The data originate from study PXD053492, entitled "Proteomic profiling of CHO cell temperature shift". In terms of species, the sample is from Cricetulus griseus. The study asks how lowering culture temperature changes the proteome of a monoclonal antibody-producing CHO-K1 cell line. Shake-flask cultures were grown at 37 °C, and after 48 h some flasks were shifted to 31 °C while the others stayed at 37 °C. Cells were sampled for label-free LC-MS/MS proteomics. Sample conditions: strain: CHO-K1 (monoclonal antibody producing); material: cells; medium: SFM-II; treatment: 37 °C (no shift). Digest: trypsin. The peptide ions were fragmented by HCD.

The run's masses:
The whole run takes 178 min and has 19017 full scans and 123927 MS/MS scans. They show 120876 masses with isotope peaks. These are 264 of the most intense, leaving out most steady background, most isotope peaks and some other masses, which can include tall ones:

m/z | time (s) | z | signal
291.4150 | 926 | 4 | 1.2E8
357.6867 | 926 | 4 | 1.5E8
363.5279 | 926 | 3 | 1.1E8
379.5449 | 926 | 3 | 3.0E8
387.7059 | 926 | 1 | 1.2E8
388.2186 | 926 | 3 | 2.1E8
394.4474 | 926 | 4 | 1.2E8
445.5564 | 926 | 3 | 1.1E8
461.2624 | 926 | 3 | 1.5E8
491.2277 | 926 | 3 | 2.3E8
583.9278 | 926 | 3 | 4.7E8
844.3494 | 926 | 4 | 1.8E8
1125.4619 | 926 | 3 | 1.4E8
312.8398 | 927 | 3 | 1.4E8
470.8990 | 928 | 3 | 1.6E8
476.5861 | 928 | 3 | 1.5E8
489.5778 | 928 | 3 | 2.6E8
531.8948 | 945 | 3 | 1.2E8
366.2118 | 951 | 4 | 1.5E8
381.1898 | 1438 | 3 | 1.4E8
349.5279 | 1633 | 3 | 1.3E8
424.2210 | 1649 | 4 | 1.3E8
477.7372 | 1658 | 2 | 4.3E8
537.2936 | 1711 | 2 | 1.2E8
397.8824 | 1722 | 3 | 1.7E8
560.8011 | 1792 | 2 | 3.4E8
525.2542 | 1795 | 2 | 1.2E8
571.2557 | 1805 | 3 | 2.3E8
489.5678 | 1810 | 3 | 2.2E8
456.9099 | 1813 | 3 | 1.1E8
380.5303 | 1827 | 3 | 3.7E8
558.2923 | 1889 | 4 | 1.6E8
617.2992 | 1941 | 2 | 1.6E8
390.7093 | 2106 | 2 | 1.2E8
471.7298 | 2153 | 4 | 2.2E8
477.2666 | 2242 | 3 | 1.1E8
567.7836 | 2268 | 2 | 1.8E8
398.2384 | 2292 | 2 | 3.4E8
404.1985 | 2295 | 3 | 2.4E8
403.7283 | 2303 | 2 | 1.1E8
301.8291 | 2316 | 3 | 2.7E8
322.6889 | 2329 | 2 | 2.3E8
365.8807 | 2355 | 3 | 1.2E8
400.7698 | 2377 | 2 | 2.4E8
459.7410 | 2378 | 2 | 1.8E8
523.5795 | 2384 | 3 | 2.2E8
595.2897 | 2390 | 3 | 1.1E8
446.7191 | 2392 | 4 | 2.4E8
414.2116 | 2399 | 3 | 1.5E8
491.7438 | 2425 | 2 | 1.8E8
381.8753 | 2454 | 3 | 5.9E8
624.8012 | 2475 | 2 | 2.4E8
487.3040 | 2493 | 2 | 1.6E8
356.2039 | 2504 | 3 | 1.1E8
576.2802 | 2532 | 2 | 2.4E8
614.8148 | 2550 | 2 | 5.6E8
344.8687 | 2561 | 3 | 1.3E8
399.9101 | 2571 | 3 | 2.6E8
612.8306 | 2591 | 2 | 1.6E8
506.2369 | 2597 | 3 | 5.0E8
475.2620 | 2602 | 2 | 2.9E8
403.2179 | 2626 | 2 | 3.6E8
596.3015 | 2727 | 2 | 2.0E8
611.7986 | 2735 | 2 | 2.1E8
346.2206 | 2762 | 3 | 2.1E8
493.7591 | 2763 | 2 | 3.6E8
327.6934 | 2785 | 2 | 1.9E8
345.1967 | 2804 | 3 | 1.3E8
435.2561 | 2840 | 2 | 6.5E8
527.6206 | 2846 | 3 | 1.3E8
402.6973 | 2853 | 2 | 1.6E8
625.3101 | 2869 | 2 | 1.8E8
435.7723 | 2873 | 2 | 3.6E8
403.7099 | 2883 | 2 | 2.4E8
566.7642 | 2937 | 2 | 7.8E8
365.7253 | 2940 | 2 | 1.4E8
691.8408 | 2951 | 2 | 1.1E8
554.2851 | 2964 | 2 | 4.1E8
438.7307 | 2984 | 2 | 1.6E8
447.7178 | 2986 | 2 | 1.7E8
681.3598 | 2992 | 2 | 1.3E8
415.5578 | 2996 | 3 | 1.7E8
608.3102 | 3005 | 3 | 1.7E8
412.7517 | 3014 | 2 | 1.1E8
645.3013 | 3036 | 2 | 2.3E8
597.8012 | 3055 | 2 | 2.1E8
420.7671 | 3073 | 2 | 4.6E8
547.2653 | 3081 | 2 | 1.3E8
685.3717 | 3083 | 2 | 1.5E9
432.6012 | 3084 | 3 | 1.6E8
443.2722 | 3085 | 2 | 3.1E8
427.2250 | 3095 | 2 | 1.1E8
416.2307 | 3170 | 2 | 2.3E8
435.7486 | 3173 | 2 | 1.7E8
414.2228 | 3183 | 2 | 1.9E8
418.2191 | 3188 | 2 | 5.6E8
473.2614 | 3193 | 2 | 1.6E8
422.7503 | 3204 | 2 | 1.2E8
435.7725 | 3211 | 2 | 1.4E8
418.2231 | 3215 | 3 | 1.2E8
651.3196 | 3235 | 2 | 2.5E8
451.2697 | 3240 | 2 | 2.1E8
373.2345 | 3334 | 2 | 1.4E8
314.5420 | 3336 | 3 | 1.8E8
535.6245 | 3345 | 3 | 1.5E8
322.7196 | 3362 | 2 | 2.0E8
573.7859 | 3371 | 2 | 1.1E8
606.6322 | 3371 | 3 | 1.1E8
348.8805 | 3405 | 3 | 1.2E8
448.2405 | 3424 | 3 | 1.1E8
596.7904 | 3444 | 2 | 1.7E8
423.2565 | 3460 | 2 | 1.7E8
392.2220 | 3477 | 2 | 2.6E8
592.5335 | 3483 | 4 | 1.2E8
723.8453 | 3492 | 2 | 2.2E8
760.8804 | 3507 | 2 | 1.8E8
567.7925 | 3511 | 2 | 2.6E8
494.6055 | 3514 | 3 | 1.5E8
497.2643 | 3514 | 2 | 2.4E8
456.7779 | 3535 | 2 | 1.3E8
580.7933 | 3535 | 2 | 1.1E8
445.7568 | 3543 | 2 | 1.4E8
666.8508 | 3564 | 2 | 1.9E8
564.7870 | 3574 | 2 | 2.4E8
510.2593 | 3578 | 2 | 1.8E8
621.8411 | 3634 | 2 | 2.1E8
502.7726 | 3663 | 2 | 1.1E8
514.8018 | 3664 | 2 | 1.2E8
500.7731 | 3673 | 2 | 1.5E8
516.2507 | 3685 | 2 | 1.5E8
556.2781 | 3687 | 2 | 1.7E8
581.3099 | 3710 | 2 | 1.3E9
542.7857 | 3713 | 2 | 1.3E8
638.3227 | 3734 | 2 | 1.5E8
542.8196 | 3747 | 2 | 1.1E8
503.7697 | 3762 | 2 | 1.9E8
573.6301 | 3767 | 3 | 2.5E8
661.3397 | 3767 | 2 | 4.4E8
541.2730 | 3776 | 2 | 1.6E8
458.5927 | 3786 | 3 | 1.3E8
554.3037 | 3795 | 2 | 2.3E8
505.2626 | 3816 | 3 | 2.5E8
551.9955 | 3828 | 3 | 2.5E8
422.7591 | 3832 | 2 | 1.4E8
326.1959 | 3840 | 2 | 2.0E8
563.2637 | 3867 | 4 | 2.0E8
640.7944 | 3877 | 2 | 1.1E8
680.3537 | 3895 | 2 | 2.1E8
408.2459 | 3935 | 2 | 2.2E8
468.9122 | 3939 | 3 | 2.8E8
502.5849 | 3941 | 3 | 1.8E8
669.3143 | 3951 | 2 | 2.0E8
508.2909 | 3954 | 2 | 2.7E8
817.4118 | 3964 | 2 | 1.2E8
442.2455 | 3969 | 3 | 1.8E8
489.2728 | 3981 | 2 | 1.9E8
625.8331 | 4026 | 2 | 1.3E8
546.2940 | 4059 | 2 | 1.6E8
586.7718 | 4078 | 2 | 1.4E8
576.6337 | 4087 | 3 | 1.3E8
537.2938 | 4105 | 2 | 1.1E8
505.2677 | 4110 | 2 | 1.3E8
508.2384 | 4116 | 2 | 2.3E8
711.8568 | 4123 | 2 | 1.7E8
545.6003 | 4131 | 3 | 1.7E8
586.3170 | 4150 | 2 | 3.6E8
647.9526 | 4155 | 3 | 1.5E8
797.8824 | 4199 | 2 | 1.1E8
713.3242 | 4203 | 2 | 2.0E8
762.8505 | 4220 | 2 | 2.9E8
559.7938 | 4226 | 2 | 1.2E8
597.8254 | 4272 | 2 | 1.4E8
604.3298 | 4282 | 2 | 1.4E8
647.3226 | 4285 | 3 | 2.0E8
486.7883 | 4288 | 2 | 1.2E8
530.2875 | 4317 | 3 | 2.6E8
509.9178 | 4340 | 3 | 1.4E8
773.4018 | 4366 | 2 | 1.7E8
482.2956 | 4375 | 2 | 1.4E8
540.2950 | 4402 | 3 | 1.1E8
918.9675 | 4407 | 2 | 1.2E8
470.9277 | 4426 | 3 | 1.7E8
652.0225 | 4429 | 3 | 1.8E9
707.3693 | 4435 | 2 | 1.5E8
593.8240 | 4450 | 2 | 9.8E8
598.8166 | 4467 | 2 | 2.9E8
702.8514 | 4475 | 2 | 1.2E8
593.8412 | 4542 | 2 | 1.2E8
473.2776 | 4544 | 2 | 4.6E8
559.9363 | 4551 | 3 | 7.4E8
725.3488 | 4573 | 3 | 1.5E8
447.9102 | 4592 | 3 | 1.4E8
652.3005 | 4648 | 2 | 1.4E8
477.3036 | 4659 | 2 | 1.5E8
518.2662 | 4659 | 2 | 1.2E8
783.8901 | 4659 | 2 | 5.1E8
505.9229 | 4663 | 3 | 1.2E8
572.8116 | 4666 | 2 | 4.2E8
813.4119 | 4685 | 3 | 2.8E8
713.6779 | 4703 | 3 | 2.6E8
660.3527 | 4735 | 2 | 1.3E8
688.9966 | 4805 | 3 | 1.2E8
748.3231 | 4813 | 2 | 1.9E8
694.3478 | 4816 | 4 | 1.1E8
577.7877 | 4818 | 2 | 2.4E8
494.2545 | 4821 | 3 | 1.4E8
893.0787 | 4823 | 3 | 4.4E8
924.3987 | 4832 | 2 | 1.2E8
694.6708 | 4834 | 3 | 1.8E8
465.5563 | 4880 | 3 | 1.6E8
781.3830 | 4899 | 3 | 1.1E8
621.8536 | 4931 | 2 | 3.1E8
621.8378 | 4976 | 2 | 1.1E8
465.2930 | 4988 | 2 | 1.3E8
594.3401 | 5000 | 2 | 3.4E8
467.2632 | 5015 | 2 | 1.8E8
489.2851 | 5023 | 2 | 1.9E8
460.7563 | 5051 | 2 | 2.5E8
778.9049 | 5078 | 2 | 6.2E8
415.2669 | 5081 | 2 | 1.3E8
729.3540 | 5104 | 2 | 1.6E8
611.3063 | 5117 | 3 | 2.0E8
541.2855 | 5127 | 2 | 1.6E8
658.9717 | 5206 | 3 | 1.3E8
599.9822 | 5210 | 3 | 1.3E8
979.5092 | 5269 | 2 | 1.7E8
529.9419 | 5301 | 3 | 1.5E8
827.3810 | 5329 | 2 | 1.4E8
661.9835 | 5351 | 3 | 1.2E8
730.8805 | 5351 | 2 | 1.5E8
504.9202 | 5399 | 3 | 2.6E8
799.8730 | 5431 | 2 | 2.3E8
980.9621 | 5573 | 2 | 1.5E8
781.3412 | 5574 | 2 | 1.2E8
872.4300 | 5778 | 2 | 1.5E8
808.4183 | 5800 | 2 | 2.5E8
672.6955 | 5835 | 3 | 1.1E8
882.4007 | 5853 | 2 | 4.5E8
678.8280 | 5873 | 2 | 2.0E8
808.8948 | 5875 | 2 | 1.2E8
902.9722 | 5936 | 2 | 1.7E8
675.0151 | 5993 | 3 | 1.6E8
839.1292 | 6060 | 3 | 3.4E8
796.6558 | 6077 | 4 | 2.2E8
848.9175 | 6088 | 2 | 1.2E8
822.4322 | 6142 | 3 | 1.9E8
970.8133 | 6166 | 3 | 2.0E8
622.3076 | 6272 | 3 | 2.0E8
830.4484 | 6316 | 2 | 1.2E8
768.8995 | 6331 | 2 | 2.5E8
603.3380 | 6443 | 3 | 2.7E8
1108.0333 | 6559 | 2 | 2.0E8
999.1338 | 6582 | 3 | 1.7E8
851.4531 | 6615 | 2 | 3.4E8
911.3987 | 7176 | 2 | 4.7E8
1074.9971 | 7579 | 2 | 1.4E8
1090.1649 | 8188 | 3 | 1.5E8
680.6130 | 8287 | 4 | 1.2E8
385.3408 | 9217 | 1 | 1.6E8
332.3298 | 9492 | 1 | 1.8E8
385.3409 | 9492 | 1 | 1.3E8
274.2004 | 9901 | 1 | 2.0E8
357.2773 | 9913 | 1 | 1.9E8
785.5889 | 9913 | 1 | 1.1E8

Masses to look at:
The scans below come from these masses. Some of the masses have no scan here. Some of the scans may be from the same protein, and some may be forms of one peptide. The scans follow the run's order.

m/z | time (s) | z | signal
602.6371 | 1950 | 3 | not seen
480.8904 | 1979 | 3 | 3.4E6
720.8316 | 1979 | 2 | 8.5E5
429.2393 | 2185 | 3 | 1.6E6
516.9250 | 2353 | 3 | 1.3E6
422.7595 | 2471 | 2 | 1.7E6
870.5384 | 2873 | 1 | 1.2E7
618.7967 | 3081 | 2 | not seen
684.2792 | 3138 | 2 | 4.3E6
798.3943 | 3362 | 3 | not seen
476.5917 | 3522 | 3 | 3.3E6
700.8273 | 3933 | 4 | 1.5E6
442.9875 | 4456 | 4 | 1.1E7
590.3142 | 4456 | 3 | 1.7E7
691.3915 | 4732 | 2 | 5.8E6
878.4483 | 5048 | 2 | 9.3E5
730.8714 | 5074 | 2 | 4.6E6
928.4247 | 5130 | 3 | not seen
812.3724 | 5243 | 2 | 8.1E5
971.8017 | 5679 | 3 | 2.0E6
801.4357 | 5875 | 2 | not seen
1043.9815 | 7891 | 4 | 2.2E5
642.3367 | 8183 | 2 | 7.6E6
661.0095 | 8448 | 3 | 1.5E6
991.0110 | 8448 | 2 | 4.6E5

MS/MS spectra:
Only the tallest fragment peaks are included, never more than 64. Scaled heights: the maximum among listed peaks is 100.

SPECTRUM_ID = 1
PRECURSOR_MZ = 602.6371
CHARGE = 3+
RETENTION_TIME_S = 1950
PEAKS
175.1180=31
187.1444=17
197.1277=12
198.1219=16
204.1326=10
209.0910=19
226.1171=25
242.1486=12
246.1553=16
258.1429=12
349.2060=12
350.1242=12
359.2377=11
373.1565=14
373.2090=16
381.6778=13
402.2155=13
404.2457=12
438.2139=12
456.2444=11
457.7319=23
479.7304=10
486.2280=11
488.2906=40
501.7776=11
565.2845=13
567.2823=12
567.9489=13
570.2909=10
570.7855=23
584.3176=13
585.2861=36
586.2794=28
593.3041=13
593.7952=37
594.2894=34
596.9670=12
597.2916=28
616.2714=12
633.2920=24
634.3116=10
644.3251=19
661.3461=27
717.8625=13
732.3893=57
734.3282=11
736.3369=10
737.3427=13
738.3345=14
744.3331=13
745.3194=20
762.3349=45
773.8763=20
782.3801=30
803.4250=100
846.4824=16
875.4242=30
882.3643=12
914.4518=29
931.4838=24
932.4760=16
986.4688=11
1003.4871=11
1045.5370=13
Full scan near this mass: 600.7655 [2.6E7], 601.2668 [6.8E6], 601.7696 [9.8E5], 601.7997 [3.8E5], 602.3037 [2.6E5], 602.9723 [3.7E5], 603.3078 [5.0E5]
Possible identities:
* NKENFELQAAQEKEK (confidence 99%)
Annotation: 803.4250 -> y7; 732.3893 -> y6; 762.3349 -> b6; 875.4242 -> b7; 782.3801 -> y13(2+); 914.4518 -> y8-NH3; 661.3461 -> y5; 226.1171 -> b2-NH3; 633.2920 -> b5; 931.4838 -> y8; 457.7319 -> y8-NH3(2+); 773.8763 -> y13-NH3(2+); 745.3194 -> b6-NH3; 644.3251 -> y5-NH3; 373.1565 -> b6-NH3(2+); 381.6778 -> b6(2+); 402.2155 -> y7(2+); 744.3331 -> b6-H2O; 717.8625 -> y12(2+); 258.1429 -> y2-H2O; 596.9670 -> precursor-NH3(3+); 438.2139 -> b7(2+); 404.2457 -> y3; 242.1486 -> internal LQ; 616.2714 -> b5-NH3; 986.4688 -> b8-NH3; 1003.4871 -> b8; 486.2280 -> b4

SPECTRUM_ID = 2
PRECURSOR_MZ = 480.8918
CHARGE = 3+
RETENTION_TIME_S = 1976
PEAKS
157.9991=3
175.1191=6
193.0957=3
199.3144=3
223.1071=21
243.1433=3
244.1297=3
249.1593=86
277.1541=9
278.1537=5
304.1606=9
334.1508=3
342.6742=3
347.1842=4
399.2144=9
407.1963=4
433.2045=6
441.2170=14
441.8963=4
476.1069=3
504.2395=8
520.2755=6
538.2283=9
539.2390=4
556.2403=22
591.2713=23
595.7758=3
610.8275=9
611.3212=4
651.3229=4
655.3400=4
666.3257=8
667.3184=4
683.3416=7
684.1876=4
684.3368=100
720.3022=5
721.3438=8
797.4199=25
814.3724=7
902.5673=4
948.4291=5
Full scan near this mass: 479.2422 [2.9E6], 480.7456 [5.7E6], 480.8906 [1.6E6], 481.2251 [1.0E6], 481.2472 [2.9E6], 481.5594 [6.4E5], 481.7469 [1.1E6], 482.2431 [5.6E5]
Possible identities:
* SYNKDLESAEER (confidence 99%)
Annotation: 591.2713 -> y5; 223.1071 -> a2; 304.1606 -> y2; 721.3438 -> b6; 504.2395 -> y4; 175.1191 -> y1; 433.2045 -> y3; 948.4291 -> y8; 720.3022 -> y6; 595.7758 -> y10(2+)
Probably mixed in: YIKDYMK, 2+, precursor 480.75. Ions: 277.1541 -> b2; 278.1537 -> y2; 441.2170 -> y3; 520.2755 -> b4; 556.2403 -> y4; 683.3416 -> b5; 684.3368 -> y5; 797.4199 -> y6; 814.3724 -> b6

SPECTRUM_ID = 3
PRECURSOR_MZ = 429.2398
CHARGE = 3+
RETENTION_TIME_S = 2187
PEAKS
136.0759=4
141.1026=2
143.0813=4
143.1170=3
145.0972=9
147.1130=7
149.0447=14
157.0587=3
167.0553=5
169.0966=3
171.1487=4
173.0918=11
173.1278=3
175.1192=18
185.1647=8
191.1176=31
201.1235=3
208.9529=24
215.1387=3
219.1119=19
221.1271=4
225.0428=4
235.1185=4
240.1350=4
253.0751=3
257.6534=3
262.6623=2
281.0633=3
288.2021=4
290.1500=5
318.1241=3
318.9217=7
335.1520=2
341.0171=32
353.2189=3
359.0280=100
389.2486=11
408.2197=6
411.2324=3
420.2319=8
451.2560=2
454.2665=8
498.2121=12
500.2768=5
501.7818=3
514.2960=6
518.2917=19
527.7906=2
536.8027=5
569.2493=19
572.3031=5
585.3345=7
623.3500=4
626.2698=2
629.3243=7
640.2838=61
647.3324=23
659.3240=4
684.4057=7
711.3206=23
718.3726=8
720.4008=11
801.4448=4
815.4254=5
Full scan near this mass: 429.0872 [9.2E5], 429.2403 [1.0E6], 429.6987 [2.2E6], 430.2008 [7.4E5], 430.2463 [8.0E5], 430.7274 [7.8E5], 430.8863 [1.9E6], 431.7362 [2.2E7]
Possible identities:
* QKLTPAEETLR (confidence 99%)
Annotation: 647.3324 -> y5; 518.2917 -> y4; 175.1192 -> y1; 389.2486 -> y3; 718.3726 -> y6; 454.2665 -> b4-NH3; 629.3243 -> y5-H2O; 408.2197 -> y7(2+); 815.4254 -> y7; 500.2768 -> y4-H2O; 288.2021 -> y2; 240.1350 -> b2-NH3; 353.2189 -> b3-NH3
Probably mixed in: FAAAYC[Carbamidomethyl]R, 2+, precursor 429.70. Ions: 219.1119 -> b2; 290.1500 -> b3; 335.1520 -> y2; 498.2121 -> y3; 569.2493 -> y4; 640.2838 -> y5; 711.3206 -> y6

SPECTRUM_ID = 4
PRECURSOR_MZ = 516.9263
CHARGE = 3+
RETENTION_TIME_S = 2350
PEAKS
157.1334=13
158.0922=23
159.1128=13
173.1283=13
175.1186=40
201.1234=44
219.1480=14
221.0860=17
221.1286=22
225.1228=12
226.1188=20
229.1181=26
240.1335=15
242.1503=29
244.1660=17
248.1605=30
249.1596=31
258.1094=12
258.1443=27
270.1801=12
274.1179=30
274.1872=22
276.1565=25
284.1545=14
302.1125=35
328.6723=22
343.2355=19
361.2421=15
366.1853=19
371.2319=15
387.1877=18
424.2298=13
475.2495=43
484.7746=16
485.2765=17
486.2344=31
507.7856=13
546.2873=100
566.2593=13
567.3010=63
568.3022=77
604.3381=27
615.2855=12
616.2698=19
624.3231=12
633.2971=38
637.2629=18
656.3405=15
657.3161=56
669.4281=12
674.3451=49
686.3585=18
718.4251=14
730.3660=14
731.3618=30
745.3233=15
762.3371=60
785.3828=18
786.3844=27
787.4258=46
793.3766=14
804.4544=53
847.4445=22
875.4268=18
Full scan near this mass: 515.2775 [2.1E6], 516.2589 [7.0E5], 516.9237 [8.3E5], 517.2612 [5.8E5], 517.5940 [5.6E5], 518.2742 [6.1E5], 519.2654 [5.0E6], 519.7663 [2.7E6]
Relative to scan 1, the neutral mass is about 257.13 Da lighter. The peaks in common include that scan's b4, b5, b6 and b7. Shifted by that mass: scan 1's y6 to 475.2495 (y4 here), y7 to 546.2873 (y5 here), y8 to 674.3451 (y6 here).
Possible identities:
* NKENFELQAAQEK (confidence 99%)
Annotation: 546.2873 -> y5; 762.3371 -> b6; 657.3161 -> y6-NH3; 674.3451 -> y6; 787.4258 -> y7; 475.2495 -> y4; 633.2971 -> b5; 486.2344 -> b4; 258.1443 -> y2-H2O; 276.1565 -> y2; 328.6723 -> y6-H2O(2+); 226.1188 -> b2-NH3; 616.2698 -> b5-NH3; 387.1877 -> y3-NH3; 875.4268 -> b7; 745.3233 -> b6-NH3; 656.3405 -> y6-H2O; 615.2855 -> b5-H2O

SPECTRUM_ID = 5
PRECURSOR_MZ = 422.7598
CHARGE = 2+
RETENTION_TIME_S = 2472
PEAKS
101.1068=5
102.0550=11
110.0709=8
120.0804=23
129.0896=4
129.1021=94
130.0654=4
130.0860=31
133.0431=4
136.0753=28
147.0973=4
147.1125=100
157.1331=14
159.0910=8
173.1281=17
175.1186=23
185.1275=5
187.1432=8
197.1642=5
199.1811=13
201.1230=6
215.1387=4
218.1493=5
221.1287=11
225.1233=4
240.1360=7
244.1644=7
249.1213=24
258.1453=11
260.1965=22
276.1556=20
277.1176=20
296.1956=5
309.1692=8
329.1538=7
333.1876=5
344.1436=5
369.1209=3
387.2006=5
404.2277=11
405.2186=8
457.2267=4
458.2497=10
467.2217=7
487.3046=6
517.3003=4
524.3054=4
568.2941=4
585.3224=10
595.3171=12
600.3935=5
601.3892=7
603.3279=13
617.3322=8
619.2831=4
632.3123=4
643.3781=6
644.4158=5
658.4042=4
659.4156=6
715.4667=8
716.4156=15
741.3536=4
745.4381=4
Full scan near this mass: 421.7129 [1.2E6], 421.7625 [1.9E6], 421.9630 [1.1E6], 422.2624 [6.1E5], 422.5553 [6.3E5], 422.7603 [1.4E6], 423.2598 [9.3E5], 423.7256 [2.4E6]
Possible identities:
* KLLDDIK (confidence 95%)
Annotation: 147.1125 -> y1; 129.1021 -> y1-H2O; 130.0860 -> y1-NH3; 260.1965 -> y2; 716.4156 -> y6; 603.3279 -> y5; 585.3224 -> b5; 344.1436 -> internal LDD; 101.1068 -> a1; 457.2267 -> internal LLDD; 568.2941 -> b5-NH3

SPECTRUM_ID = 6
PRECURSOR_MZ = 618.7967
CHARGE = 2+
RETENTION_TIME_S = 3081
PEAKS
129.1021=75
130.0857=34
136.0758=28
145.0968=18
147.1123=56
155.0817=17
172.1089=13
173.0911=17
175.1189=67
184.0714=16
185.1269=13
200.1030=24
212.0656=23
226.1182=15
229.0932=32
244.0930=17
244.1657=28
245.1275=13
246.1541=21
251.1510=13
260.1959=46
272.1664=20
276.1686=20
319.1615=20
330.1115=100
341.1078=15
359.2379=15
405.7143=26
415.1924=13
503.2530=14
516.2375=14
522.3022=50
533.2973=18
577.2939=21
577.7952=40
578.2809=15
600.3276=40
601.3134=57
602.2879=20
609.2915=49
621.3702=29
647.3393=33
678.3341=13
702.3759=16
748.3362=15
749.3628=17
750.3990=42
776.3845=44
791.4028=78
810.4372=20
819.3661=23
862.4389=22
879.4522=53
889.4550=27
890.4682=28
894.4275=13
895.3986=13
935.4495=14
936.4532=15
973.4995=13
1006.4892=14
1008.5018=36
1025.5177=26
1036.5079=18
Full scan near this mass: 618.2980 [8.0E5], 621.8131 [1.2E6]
Possible identities:
* NNEEEVYLAR (confidence 99%)
Annotation: 175.1189 -> y1; 879.4522 -> y7; 522.3022 -> y4; 1008.5018 -> y8; 229.0932 -> b2; 621.3702 -> y5; 136.0758 -> imm. Y; 212.0656 -> b2-NH3; 862.4389 -> y7-NH3; 246.1541 -> y2; 341.1078 -> b3-NH3; 359.2379 -> y3

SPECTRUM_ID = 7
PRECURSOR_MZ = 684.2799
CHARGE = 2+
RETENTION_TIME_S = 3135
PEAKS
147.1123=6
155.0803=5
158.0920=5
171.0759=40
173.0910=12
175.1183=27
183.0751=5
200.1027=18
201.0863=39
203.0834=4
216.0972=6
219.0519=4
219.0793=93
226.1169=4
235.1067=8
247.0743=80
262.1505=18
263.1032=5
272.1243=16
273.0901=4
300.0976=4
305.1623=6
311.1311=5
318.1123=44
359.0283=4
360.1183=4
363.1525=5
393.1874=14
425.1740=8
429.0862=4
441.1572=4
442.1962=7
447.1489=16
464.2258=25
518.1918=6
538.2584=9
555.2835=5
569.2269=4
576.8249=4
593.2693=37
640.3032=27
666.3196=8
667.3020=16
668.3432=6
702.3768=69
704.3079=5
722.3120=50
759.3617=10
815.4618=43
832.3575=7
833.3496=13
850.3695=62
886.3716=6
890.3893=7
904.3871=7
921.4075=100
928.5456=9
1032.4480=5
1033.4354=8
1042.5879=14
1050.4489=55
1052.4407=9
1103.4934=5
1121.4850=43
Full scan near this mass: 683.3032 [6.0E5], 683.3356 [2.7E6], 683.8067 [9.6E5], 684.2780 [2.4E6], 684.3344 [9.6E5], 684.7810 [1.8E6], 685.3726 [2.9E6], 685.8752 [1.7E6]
Possible identities:
* DMAEAQEEAMSR (confidence 99%)
Annotation: 921.4075 -> y8; 219.0793 -> a2; 247.0743 -> b2; 850.3695 -> y7; 1050.4489 -> y9; 722.3120 -> y6; 318.1123 -> b3; 1121.4850 -> y10; 201.0863 -> internal AE; 593.2693 -> y5; 175.1183 -> y1; 464.2258 -> y4; 262.1505 -> y2; 200.1027 -> internal AQ; 447.1489 -> b4; 272.1243 -> internal AEA; 393.1874 -> y3; 833.3496 -> y7-NH3; 173.0910 -> internal AE-CO; 904.3871 -> y8-NH3; 832.3575 -> y7-H2O; 518.1918 -> b5; 1032.4480 -> y9-H2O; 158.0920 -> y1-NH3; 183.0751 -> internal AE-H2O; 704.3079 -> y6-H2O; 300.0976 -> b3-H2O; 203.0834 -> internal MA

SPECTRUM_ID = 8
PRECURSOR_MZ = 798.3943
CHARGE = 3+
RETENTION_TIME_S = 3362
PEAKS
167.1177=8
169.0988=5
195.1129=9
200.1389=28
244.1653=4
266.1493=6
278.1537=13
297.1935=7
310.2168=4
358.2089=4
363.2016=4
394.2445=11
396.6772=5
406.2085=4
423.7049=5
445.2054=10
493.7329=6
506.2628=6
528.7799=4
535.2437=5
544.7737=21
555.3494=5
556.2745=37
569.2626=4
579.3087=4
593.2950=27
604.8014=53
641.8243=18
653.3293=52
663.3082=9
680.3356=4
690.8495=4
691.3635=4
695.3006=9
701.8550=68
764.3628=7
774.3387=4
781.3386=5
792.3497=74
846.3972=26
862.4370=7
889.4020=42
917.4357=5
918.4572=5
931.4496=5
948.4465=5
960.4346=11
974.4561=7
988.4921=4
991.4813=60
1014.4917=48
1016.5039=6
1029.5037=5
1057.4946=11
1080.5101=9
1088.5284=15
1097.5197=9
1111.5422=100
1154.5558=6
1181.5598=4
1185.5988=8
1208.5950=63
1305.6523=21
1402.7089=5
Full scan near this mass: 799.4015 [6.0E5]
Possible identities:
* AKPPPGGEQEPPPPPAPQDVEMK (confidence 99%)
Annotation: 1111.5422 -> y10; 701.8550 -> y13(2+); 1208.5950 -> y11; 991.4813 -> b10; 604.8014 -> y11(2+); 653.3293 -> y12(2+); 1014.4917 -> y9; 556.2745 -> y10(2+); 200.1389 -> b2; 593.2950 -> b12(2+); 846.3972 -> y7; 1305.6523 -> y12; 544.7737 -> b11(2+); 641.8243 -> b13(2+); 1088.5284 -> b11; 278.1537 -> y2; 394.2445 -> b4; 195.1129 -> internal PP; 1097.5197 -> y21(2+); 167.1177 -> internal PP-CO; 1185.5988 -> b12; 297.1935 -> b3; 862.4370 -> b9; 974.4561 -> b10-NH3; 506.2628 -> y4; 266.1493 -> b6-NH3(2+); 917.4357 -> y8; 1402.7089 -> y13; 423.7049 -> y7(2+); 406.2085 -> internal PPPGG; 363.2016 -> internal PPPA

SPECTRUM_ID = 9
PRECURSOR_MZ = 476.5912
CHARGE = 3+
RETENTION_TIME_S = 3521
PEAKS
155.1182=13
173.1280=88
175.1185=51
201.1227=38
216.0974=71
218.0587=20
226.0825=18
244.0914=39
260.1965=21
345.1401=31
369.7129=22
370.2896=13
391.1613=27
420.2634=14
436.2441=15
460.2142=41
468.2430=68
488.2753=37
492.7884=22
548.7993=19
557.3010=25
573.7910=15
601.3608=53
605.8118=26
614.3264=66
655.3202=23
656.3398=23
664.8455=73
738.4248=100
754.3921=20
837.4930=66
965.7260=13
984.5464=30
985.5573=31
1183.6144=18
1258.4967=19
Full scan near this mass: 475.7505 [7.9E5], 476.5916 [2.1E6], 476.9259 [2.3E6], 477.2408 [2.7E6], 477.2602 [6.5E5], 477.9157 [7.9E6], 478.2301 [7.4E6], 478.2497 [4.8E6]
Possible identities:
* VTNEFVHINNLK (confidence 99%)
Annotation: 738.4248 -> y6; 173.1280 -> a2; 664.8455 -> y11(2+); 216.0974 -> internal TN; 614.3264 -> y10(2+); 837.4930 -> y7; 601.3608 -> y5; 244.0914 -> internal NE; 201.1227 -> b2; 488.2753 -> y4; 985.5573 -> y8 M+1; 345.1401 -> internal TNE; 984.5464 -> y8; 391.1613 -> internal NEF; 605.8118 -> y10-NH3(2+); 557.3010 -> y9(2+); 656.3398 -> y11-NH3(2+); 492.7884 -> y8(2+); 369.7129 -> y6(2+); 260.1965 -> y2; 548.7993 -> y9-NH3(2+); 226.0825 -> internal NE-H2O

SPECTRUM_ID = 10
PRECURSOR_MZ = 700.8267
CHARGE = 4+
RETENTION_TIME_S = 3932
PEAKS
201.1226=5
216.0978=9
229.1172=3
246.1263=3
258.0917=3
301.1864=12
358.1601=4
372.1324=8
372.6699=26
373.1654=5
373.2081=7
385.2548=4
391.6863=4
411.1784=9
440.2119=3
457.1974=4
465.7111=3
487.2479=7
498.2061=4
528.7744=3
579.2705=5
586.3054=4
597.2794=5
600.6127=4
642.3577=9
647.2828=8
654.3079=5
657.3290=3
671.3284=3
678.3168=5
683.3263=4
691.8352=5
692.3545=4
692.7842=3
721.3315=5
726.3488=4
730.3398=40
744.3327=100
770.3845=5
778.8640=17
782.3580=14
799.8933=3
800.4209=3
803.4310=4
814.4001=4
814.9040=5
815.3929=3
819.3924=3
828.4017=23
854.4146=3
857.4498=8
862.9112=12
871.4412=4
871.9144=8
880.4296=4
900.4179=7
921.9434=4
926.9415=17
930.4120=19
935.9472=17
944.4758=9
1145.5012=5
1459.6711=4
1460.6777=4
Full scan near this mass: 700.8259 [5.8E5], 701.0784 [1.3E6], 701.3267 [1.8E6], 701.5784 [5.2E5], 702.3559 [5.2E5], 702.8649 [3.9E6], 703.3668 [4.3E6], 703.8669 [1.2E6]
Possible identities:
* C[Carbamidomethyl]LHSVGQPLTGHGDPVSQWPC[Carbamidomethyl]NPEK (confidence 99%)
Annotation: 744.3327 -> y6; 730.3398 -> b14(2+); 372.6699 -> y6(2+); 828.4017 -> b16(2+); 930.4120 -> y7; 926.9415 -> b18-H2O(2+); 778.8640 -> b15(2+); 935.9472 -> b18(2+); 782.3580 -> b7; 862.9112 -> b17-H2O(2+); 216.0978 -> internal SQ; 411.1784 -> b3; 372.1324 -> internal PC[Carbamidomethyl]N; 871.9144 -> b17(2+); 647.2828 -> y5; 487.2479 -> y4; 373.2081 -> y3; 721.3315 -> b14-H2O(2+); 597.2794 -> b5; 579.2705 -> b5-H2O; 1145.5012 -> y9; 654.3079 -> b6; 498.2061 -> b4; 1460.6777 -> b14 M+1; 1459.6711 -> b14; 391.6863 -> b7(2+); 457.1974 -> y7-NH3(2+); 258.0917 -> internal PC[Carbamidomethyl]; 246.1263 -> a2; 465.7111 -> y7(2+); 819.3924 -> b16-H2O(2+); 440.2119 -> b8(2+)
Probably mixed in: KEAAWAITNATSGGTPEQIR, 3+, precursor 701.03. Ions: 642.3577 -> y5; 800.4209 -> y7; 857.4498 -> y8; 944.4758 -> y9

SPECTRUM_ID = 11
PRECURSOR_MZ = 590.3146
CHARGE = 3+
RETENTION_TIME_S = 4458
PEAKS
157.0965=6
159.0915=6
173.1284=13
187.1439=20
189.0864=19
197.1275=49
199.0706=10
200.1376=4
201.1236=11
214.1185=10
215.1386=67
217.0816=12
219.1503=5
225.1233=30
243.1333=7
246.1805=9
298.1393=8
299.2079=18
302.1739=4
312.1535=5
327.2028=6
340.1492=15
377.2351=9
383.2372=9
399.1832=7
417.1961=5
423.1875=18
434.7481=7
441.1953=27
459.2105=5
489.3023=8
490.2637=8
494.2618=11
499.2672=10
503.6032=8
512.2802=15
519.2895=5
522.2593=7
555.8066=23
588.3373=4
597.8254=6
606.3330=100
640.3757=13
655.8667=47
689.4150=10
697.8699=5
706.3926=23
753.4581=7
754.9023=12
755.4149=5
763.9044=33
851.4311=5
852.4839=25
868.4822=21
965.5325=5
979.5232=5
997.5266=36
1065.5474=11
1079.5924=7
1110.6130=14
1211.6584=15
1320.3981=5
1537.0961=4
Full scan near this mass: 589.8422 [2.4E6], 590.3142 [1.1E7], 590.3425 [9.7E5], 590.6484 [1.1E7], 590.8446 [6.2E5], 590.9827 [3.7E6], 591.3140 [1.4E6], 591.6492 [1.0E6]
Possible identities:
* ELDTVTLEDIKEHVK (confidence 99%)
Annotation: 606.3330 -> y10(2+); 215.1386 -> a2; 655.8667 -> y11(2+); 997.5266 -> y8; 763.9044 -> y13(2+); 225.1233 -> b2-H2O; 441.1953 -> b4-H2O; 555.8066 -> y9(2+); 706.3926 -> y12(2+); 868.4822 -> y7; 189.0864 -> internal DT-CO; 340.1492 -> b3-H2O; 512.2802 -> y4; 1211.6584 -> y10; 1110.6130 -> y9; 173.1284 -> internal TV-CO; 640.3757 -> y5; 754.9023 -> y13-H2O(2+); 217.0816 -> internal DT; 201.1236 -> internal TV; 499.2672 -> y8(2+); 199.0706 -> internal DT-H2O; 246.1805 -> y2; 377.2351 -> y6(2+); 383.2372 -> y3; 490.2637 -> y8-H2O(2+); 243.1333 -> b2; 753.4581 -> y6; 434.7481 -> y7(2+); 597.8254 -> y10-NH3(2+); 417.1961 -> internal DTVT; 459.2105 -> b4; 979.5232 -> y8-H2O
Probably mixed in: VGGIYTVLQTK, 2+, precursor 589.84. Ions: 157.0965 -> b2; 214.1185 -> b3; 327.2028 -> b4; 489.3023 -> y4; 689.4150 -> y6; 852.4839 -> y7

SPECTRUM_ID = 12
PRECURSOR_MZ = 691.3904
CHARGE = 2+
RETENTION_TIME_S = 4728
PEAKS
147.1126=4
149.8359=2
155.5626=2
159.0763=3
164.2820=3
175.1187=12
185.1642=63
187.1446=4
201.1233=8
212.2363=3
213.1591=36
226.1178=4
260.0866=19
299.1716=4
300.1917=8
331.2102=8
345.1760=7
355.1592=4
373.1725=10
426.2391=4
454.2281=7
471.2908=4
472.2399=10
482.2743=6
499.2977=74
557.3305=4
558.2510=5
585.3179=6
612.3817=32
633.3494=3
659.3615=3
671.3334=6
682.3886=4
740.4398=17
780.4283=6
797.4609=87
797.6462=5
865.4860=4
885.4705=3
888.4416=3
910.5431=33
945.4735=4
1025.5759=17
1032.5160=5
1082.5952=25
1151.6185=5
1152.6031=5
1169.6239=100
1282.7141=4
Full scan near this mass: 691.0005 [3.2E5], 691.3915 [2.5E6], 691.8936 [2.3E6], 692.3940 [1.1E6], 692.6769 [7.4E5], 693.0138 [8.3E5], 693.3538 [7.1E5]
Possible identities:
* VLSGDLGQLPAGVR (confidence 99%)
Annotation: 1169.6239 -> y12; 797.4609 -> y8; 499.2977 -> y5; 185.1642 -> a2; 213.1591 -> b2; 910.5431 -> y9; 612.3817 -> y6; 1082.5952 -> y11; 260.0866 -> internal SGD; 740.4398 -> y7; 1025.5759 -> y10; 175.1187 -> y1; 472.2399 -> b5; 373.1725 -> internal LSGD; 201.1233 -> internal LS; 331.2102 -> y3; 300.1917 -> b3; 454.2281 -> b5-H2O; 780.4283 -> y8-NH3; 585.3179 -> b6; 482.2743 -> y5-NH3; 1151.6185 -> y12-H2O; 1152.6031 -> y12-NH3; 299.1716 -> internal LGQ; 682.3886 -> precursor-H2O(2+); 226.1178 -> internal PAG; 1282.7141 -> y13; 557.3305 -> a6; 633.3494 -> y13-NH3(2+)

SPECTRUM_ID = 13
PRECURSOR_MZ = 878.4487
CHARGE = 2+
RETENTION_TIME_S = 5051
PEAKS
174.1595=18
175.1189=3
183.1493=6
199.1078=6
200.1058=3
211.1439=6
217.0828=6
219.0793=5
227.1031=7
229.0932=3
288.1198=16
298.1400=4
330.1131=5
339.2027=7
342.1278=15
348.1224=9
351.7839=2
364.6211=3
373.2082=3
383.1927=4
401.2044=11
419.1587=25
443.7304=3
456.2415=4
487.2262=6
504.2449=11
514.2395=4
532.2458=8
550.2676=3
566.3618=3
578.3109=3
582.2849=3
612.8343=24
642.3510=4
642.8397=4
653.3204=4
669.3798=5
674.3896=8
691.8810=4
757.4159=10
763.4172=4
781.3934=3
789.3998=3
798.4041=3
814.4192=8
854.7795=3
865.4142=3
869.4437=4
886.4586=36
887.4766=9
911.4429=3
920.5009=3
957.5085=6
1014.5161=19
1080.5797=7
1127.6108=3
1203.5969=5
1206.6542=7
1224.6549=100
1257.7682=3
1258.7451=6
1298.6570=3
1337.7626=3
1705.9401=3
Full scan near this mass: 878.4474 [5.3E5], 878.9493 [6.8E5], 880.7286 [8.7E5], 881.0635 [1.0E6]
Possible identities:
* MSEALPLGAPDGGAALASK (confidence 99%)
Annotation: 1224.6549 -> y14; 886.4586 -> y10; 419.1587 -> b4; 612.8343 -> y14(2+); 1014.5161 -> y12; 288.1198 -> internal SEA; 401.2044 -> internal SEAL; 504.2449 -> a5; 348.1224 -> b3; 674.3896 -> y8; 532.2458 -> b5; 339.2027 -> internal PLGA; 1206.6542 -> y14-H2O; 183.1493 -> internal LP-CO; 217.0828 -> internal SE; 211.1439 -> internal LP; 957.5085 -> y11; 219.0793 -> b2; 330.1131 -> b3-H2O; 669.3798 -> y15(2+); 869.4437 -> precursor-H2O(2+); 514.2395 -> b5-H2O; 789.3998 -> y9; 1127.6108 -> y13; 781.3934 -> b8-H2O; 1337.7626 -> y15; 443.7304 -> y10(2+)

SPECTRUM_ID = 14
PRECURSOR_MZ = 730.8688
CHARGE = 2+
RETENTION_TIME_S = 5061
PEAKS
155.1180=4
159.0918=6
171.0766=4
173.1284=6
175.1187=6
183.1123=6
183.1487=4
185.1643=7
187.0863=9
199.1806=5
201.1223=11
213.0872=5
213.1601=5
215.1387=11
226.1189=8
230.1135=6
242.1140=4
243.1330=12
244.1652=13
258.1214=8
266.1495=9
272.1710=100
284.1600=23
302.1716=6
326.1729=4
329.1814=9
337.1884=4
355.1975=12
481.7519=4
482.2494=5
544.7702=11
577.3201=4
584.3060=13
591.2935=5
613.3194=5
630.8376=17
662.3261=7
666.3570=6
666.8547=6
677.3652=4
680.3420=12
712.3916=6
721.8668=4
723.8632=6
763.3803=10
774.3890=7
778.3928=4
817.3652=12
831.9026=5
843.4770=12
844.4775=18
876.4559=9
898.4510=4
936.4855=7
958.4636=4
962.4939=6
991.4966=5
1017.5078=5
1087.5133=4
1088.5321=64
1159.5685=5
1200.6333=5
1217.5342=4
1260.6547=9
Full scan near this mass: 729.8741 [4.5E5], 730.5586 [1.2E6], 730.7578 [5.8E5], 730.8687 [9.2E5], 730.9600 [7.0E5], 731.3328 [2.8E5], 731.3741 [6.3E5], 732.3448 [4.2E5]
Possible identities:
* LSTAPDLTAFGDPR (confidence 99%)
Annotation: 272.1710 -> y2; 1088.5321 -> y10; 284.1600 -> b3-H2O; 355.1975 -> b4-H2O; 215.1387 -> internal LT; 201.1223 -> b2; 544.7702 -> y10(2+); 763.3803 -> y7; 876.4559 -> y8; 662.3261 -> y6; 173.1284 -> a2; 175.1187 -> y1; 302.1716 -> b3; 183.1123 -> b2-H2O; 1159.5685 -> y11; 991.4966 -> y9; 213.0872 -> internal PD; 1017.5078 -> b10; 591.2935 -> y5; 721.8668 -> precursor-H2O(2+); 326.1729 -> internal PDL

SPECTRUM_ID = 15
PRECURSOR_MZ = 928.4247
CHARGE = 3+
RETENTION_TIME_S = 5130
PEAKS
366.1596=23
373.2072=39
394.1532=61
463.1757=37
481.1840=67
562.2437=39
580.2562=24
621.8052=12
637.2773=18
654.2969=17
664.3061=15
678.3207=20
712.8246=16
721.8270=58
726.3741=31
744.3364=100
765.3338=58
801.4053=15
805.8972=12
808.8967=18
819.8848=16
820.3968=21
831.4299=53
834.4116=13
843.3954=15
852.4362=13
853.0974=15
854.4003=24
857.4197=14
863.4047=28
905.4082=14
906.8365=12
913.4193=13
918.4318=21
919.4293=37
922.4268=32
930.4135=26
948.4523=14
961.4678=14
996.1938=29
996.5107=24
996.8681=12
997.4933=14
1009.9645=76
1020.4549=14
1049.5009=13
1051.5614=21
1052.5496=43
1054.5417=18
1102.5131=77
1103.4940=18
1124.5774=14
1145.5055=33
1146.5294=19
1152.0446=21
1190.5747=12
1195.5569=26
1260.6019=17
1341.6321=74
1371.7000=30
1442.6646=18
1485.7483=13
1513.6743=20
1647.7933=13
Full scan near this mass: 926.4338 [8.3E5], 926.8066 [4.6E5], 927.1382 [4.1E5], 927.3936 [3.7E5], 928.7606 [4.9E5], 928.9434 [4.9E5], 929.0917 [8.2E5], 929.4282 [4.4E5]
Compared with scan 10, the neutral mass is about 17.03 Da lighter. Shared peaks include that scan's y3, y6, y7 and y9. Moved by the same mass: scan 10's b3 to 394.1532, b4 to 481.1840, b5 to 580.2562, b6 to 637.2773, b7 to 765.3338.
Possible identities:
* C[Pyro-carbamidomethyl]LHSVGQPLTGHGDPVSQWPC[Carbamidomethyl]NPEK (confidence 70%)
* none of these (confidence 30%)
Annotation: 744.3364 -> y6; 1102.5131 -> y20(2+); 1009.9645 -> y18(2+); 1341.6321 -> y11; 481.1840 -> b4; 394.1532 -> b3; 721.8270 -> b14(2+); 765.3338 -> b7; 562.2437 -> b5-H2O; 373.2072 -> y3; 463.1757 -> b4-H2O; 1145.5055 -> y9; 922.4268 -> precursor-H2O(3+); 863.4047 -> b17(2+); 930.4135 -> y7; 1195.5569 -> y22(2+); 580.2562 -> b5; 854.4003 -> b17-H2O(2+); 366.1596 -> a3; 918.4318 -> b18-H2O(2+); 1152.0446 -> y21(2+); 1513.6743 -> y13; 1442.6646 -> b14; 637.2773 -> b6; 712.8246 -> b14-H2O(2+); 819.8848 -> b16(2+); 664.3061 -> b13(2+); 1020.4549 -> b19(2+)

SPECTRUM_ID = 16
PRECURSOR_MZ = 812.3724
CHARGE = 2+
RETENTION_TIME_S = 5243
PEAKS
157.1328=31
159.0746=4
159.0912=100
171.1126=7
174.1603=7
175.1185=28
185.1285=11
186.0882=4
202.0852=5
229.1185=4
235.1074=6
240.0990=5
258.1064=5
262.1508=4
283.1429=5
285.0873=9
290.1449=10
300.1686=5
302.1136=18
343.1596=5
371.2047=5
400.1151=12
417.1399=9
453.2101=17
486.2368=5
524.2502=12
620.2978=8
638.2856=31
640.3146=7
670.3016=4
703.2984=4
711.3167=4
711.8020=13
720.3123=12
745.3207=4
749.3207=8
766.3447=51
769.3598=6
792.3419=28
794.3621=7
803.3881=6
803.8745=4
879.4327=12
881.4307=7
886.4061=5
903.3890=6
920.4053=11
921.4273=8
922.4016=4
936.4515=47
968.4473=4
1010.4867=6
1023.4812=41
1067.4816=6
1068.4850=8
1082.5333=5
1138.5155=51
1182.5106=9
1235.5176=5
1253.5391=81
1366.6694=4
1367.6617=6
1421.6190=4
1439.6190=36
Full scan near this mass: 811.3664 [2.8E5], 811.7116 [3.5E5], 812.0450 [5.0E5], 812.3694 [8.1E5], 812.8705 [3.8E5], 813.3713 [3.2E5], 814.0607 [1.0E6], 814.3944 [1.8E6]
Possible identities:
* ALWDDSGIQNAYDR (confidence 99%)
Annotation: 159.0912 -> imm. W; 1253.5391 -> y11; 766.3447 -> y6; 1138.5155 -> y10; 936.4515 -> y8; 1023.4812 -> y9; 1439.6190 -> y12; 157.1328 -> a2; 638.2856 -> y5; 175.1185 -> y1; 302.1136 -> internal WD; 453.2101 -> y3; 711.8020 -> y12-NH3(2+); 879.4327 -> y7; 720.3123 -> y12(2+); 524.2502 -> y4; 185.1285 -> b2; 290.1449 -> y2; 417.1399 -> internal WDD; 749.3207 -> y6-NH3; 171.1126 -> internal GI; 235.1074 -> internal AY; 486.2368 -> b4; 300.1686 -> internal LW; 1235.5176 -> y11-H2O; 371.2047 -> b3; 803.8745 -> precursor-NH3(2+); 186.0882 -> internal NA; 968.4473 -> b9-H2O; 711.3167 -> y12-H2O(2+); 1421.6190 -> y12-H2O; 745.3207 -> b7
Probably mixed in: KFYEAELEQLDFQGDTEQSR, 3+, precursor 811.71. Ions: 262.1508 -> y2; 620.2978 -> y5; 920.4053 -> y8; 1010.4867 -> b8; 1067.4816 -> y9

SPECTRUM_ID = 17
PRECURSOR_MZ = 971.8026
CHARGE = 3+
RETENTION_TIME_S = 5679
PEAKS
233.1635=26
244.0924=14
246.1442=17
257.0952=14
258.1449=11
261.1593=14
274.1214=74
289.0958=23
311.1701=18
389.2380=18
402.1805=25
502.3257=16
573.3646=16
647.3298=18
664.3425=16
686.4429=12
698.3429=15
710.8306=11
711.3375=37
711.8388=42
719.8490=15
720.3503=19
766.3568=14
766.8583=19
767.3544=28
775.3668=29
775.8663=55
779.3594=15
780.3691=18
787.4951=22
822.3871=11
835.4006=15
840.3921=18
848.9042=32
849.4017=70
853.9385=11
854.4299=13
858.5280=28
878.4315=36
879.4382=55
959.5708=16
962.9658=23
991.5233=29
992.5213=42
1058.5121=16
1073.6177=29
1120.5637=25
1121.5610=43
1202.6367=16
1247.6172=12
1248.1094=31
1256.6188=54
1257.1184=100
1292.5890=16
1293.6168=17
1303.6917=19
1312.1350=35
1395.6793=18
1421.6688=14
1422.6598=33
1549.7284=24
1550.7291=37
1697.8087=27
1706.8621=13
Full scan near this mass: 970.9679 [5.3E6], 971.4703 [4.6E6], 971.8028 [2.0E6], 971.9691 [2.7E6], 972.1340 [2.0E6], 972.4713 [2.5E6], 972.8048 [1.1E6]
Possible identities:
* LC[Carbamidomethyl]QPEGIHIC[Carbamidomethyl]DGTETENTATLALLEK (confidence 90%)
Annotation: 1257.1184 -> y23(2+) M+1; 274.1214 -> b2; 1256.6188 -> y23(2+); 1312.1350 -> y24-NH3(2+); 1248.1094 -> y23-NH3(2+); 1073.6177 -> y10; 858.5280 -> y8; 402.1805 -> b3; 787.4951 -> y7; 1303.6917 -> y12; 389.2380 -> y3; 780.3691 -> b7-H2O; 573.3646 -> y5; 1058.5121 -> y19(2+); 959.5708 -> y9; 502.3257 -> y4; 1247.6172 -> y23-H2O(2+); 686.4429 -> y6; 258.1449 -> y2-H2O

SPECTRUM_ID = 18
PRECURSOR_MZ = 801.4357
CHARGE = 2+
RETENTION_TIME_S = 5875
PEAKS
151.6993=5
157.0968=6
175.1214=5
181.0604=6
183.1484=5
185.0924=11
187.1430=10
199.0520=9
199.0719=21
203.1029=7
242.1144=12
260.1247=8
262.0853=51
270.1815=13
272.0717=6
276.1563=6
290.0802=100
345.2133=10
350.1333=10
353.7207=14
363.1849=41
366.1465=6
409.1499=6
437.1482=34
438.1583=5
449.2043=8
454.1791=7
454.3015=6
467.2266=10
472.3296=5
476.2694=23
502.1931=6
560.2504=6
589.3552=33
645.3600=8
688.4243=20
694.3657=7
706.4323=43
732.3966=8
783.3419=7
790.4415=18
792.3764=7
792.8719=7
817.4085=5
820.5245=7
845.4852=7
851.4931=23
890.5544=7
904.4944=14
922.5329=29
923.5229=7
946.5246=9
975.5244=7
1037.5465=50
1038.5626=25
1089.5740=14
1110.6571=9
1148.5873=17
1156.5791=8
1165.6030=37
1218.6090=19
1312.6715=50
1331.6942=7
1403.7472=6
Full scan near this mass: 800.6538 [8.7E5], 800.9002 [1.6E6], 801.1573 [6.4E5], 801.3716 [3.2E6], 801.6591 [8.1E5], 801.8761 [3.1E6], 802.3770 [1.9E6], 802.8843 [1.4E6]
Possible identities:
* VGLLENANPLIYER as its M+1 isotope (confidence 90%)
Annotation: 1218.6090 -> y10; 790.4415 -> y6; 1089.5740 -> y9; 904.4944 -> y7; 270.1815 -> b3; 467.2266 -> y3; 975.5244 -> y8; 1331.6942 -> y11; 157.0968 -> b2; 175.1214 -> y1

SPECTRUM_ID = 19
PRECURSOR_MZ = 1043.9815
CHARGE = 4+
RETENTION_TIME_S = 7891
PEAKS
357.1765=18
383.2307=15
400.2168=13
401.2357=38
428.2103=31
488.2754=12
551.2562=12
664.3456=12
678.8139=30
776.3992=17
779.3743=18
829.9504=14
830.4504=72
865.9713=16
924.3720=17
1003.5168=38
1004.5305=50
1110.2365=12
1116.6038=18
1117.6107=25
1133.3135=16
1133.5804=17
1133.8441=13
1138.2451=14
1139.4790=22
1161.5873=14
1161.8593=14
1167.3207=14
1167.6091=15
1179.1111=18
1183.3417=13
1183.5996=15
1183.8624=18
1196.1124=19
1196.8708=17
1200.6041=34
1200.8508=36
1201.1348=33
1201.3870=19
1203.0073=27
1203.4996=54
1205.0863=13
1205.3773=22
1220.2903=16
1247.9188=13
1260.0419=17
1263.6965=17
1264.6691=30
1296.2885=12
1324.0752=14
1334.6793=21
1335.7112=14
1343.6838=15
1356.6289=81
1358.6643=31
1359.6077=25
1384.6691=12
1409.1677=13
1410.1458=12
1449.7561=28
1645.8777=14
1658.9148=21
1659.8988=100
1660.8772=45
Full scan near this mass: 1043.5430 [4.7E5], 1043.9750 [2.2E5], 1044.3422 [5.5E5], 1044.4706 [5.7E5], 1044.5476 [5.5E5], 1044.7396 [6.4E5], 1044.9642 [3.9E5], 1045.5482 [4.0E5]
Possible identities: none found

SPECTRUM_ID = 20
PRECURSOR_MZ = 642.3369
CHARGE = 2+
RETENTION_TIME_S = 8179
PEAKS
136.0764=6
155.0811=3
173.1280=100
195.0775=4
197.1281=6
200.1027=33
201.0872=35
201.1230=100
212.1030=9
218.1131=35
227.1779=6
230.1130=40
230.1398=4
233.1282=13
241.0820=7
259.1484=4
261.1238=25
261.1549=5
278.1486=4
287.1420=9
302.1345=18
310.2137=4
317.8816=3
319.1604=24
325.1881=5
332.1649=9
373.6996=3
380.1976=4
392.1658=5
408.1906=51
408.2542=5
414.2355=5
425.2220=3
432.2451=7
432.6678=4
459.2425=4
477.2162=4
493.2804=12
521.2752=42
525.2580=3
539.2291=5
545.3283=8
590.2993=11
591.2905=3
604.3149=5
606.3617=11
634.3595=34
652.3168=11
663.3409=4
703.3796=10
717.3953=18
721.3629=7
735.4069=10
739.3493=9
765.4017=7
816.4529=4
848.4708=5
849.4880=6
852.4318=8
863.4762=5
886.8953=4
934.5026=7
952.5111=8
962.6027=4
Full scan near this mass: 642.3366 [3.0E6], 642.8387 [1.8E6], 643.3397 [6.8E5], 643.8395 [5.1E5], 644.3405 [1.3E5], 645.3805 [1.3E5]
Possible identities:
* SLMPYFLLTQA (confidence 99%)
Annotation: 173.1280 -> a2; 201.1230 -> b2; 408.1906 -> internal PYF; 521.2752 -> internal PYFL; 230.1130 -> internal TQ; 218.1131 -> y2; 201.0872 -> y2-NH3; 634.3595 -> internal PYFLL; 200.1027 -> y2-H2O; 261.1238 -> internal PY; 319.1604 -> y3; 302.1345 -> y3-NH3; 233.1282 -> internal PY-CO; 735.4069 -> internal PYFLLT; 212.1030 -> internal TQ-H2O; 332.1649 -> b3; 739.3493 -> b6; 852.4318 -> b7; 545.3283 -> y5; 952.5111 -> y8; 432.2451 -> y4; 934.5026 -> y8-H2O; 136.0764 -> imm. Y; 414.2355 -> y4-H2O; 539.2291 -> internal MPYF; 392.1658 -> internal MPY

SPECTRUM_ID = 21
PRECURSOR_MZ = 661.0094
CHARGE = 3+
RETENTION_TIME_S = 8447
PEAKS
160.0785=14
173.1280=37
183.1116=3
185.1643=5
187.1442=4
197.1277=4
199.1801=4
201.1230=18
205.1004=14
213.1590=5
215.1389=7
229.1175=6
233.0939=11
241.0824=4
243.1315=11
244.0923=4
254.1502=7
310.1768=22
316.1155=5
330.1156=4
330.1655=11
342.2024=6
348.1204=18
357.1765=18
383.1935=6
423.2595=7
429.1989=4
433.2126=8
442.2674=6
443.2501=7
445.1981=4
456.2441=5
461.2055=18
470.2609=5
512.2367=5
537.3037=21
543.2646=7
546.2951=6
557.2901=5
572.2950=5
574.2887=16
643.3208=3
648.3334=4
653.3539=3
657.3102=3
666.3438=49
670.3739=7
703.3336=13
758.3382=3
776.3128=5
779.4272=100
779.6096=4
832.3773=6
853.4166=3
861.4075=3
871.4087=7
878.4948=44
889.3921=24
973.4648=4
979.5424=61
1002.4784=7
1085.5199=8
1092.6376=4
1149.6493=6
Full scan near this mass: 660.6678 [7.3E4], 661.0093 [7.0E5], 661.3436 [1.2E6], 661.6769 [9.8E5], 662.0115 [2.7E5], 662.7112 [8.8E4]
Possible identities:
* MTDLLEEGITVIENIYK (confidence 99%)
Annotation: 779.4272 -> y6; 979.5424 -> y8; 666.3438 -> y5; 878.4948 -> y7; 173.1280 -> internal TV-CO; 889.3921 -> b8; 310.1768 -> y2; 537.3037 -> y4; 357.1765 -> internal IEN; 201.1230 -> internal TV; 348.1204 -> b3; 461.2055 -> b4; 574.2887 -> b5; 205.1004 -> a2; 703.3336 -> b6; 233.0939 -> b2; 243.1315 -> internal LE; 330.1655 -> internal TDL; 1085.5199 -> b10-H2O; 433.2126 -> a4; 443.2501 -> internal TDLL; 423.2595 -> y3; 215.1389 -> internal IT; 1002.4784 -> b9; 832.3773 -> b7; 342.2024 -> internal DLL; 1149.6493 -> y10; 546.2951 -> a5; 229.1175 -> internal DL; 470.2609 -> internal IENI; 185.1643 -> internal VI-CO; 316.1155 -> internal EEG; 213.1590 -> internal VI; 456.2441 -> internal VIEN; 244.0923 -> internal EN; 197.1277 -> internal IT-H2O; 187.1442 -> internal IT-CO; 648.3334 -> y5-H2O; 429.1989 -> internal LEEG; 183.1116 -> internal TV-H2O

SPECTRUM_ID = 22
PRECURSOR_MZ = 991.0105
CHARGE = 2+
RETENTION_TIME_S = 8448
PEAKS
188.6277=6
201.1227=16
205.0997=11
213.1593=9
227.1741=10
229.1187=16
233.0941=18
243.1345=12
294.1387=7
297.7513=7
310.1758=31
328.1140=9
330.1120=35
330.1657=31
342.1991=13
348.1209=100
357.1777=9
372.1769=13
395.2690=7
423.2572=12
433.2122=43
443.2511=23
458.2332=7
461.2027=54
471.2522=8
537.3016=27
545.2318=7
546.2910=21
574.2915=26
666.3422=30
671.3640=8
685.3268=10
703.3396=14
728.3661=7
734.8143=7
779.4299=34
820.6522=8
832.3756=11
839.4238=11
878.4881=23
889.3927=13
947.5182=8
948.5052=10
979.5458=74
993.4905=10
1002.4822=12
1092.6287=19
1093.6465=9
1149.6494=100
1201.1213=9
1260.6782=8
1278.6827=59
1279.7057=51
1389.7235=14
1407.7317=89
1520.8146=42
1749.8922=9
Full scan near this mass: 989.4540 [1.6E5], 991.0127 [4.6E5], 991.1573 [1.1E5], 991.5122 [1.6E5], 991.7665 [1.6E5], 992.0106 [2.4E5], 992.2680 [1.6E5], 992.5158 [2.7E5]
Same neutral mass as scan 21, in a different charge state and at about the same time. Shared peaks include that scan's y2, y3, y4, y5, y6, y7, y8 and y10.
Possible identities:
* MTDLLEEGITVIENIYK (confidence 99%)
Annotation: 1149.6494 -> y10; 348.1209 -> b3; 1407.7317 -> y12; 979.5458 -> y8; 1278.6827 -> y11; 461.2027 -> b4; 433.2122 -> a4; 1520.8146 -> y13; 330.1120 -> b3-H2O; 779.4299 -> y6; 310.1758 -> y2; 330.1657 -> internal TDL; 666.3422 -> y5; 537.3016 -> y4; 574.2915 -> b5; 878.4881 -> y7; 443.2511 -> internal TDLL; 546.2910 -> a5; 1092.6287 -> y9; 233.0941 -> b2; 229.1187 -> internal DL; 201.1227 -> internal TV; 1389.7235 -> y12-H2O; 703.3396 -> b6; 889.3927 -> b8; 342.1991 -> internal DLL; 372.1769 -> internal LEE; 1002.4822 -> b9; 423.2572 -> y3; 243.1345 -> internal LE; 205.0997 -> a2; 832.3756 -> b7; 685.3268 -> b6-H2O; 227.1741 -> internal LL; 357.1777 -> internal IEN; 213.1593 -> internal VI; 1260.6782 -> y11-H2O

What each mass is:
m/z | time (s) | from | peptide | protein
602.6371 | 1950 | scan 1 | NKENFELQAAQEKEK | Ankrd17
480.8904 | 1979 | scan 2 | SYNKDLESAEER | 26S proteasome non-ATPase regulatory subunit 3 (A0A9J7G9V4)
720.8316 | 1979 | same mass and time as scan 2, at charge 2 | SYNKDLESAEER | 26S proteasome non-ATPase regulatory subunit 3 (A0A9J7G9V4)
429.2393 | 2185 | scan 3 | QKLTPAEETLR | CUNH7orf50
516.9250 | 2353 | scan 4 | NKENFELQAAQEK | Ankrd17
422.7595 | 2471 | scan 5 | KLLDDIK | Stxbp3
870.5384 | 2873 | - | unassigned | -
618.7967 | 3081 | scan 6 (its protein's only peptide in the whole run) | NNEEEVYLAR | Nek1 (rests on one peptide)
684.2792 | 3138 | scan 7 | DMAEAQEEAMSR | Psmd9
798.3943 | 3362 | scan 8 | AKPPPGGEQEPPPPPAPQDVEMK | 26S proteasome non-ATPase regulatory subunit 3 (A0A9J7G9V4)
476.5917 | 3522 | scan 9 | VTNEFVHINNLK | Ppp6c
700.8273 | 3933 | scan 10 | C[Carbamidomethyl]LHSVGQPLTGHGDPVSQWPC[Carbamidomethyl]NPEK | Phosphoenolpyruvate carboxykinase [GTP], mitochondrial (A0A8C2QNK4)
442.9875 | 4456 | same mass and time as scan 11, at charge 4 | ELDTVTLEDIKEHVK | 26S proteasome non-ATPase regulatory subunit 3 (A0A9J7G9V4)
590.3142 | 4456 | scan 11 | ELDTVTLEDIKEHVK | 26S proteasome non-ATPase regulatory subunit 3 (A0A9J7G9V4)
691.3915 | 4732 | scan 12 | VLSGDLGQLPAGVR | Phosphoenolpyruvate carboxykinase [GTP], mitochondrial (A0A8C2QNK4)
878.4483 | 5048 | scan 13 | MSEALPLGAPDGGAALASK | Runx1
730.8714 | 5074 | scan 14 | LSTAPDLTAFGDPR | Runx1
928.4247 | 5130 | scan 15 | C[Pyro-carbamidomethyl]LHSVGQPLTGHGDPVSQWPC[Carbamidomethyl]NPEK (uncertain) | Phosphoenolpyruvate carboxykinase [GTP], mitochondrial (A0A8C2QNK4), if the peptide is right
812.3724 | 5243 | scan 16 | ALWDDSGIQNAYDR | GNA13
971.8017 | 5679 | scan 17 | LC[Carbamidomethyl]QPEGIHIC[Carbamidomethyl]DGTETENTATLALLEK | Phosphoenolpyruvate carboxykinase [GTP], mitochondrial (A0A8C2QNK4)
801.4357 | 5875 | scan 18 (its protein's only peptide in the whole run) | VGLLENANPLIYER as its M+1 isotope | Ciao2b (rests on one peptide)
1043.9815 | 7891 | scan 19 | unassigned | -
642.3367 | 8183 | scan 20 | SLMPYFLLTQA | 26S proteasome non-ATPase regulatory subunit 3 (A0A9J7G9V4)
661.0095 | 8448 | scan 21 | MTDLLEEGITVIENIYK | Stxbp3
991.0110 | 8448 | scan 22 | MTDLLEEGITVIENIYK | Stxbp3

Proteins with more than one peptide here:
- Scans 1 and 4: 2 peptides of Ankyrin repeat domain-containing protein 17 (Ankrd17, A0A8C2MEW3). These scans cover residues 1503-1517 of its 2598 residues.
- Scans 2, 8, 11 and 20: 4 peptides of 26S proteasome non-ATPase regulatory subunit 3 (LOC100759692, A0A9J7G9V4). These scans cover residues 15-37, 63-77, 353-363 and 497-508 of its 531 residues.
- Scans 5, 21 and 22: 2 peptides of Syntaxin-binding protein 3 (Stxbp3, G3IK27). These scans cover residues 51-67 and 572-578 of its 593 residues.
- Scans 10, 12 and 17: 3 peptides of Phosphoenolpyruvate carboxykinase [GTP], mitochondrial (A0A8C2QNK4). These scans cover residues 59-72, 81-106 and 237-261 of its 667 residues. Scan 15 may belong here too.
- Scans 13 and 14: 2 peptides of Runt-related transcription factor (Runx1, A0A9J7G1P3). These scans cover residues 89-107 and 357-370 of its 514 residues.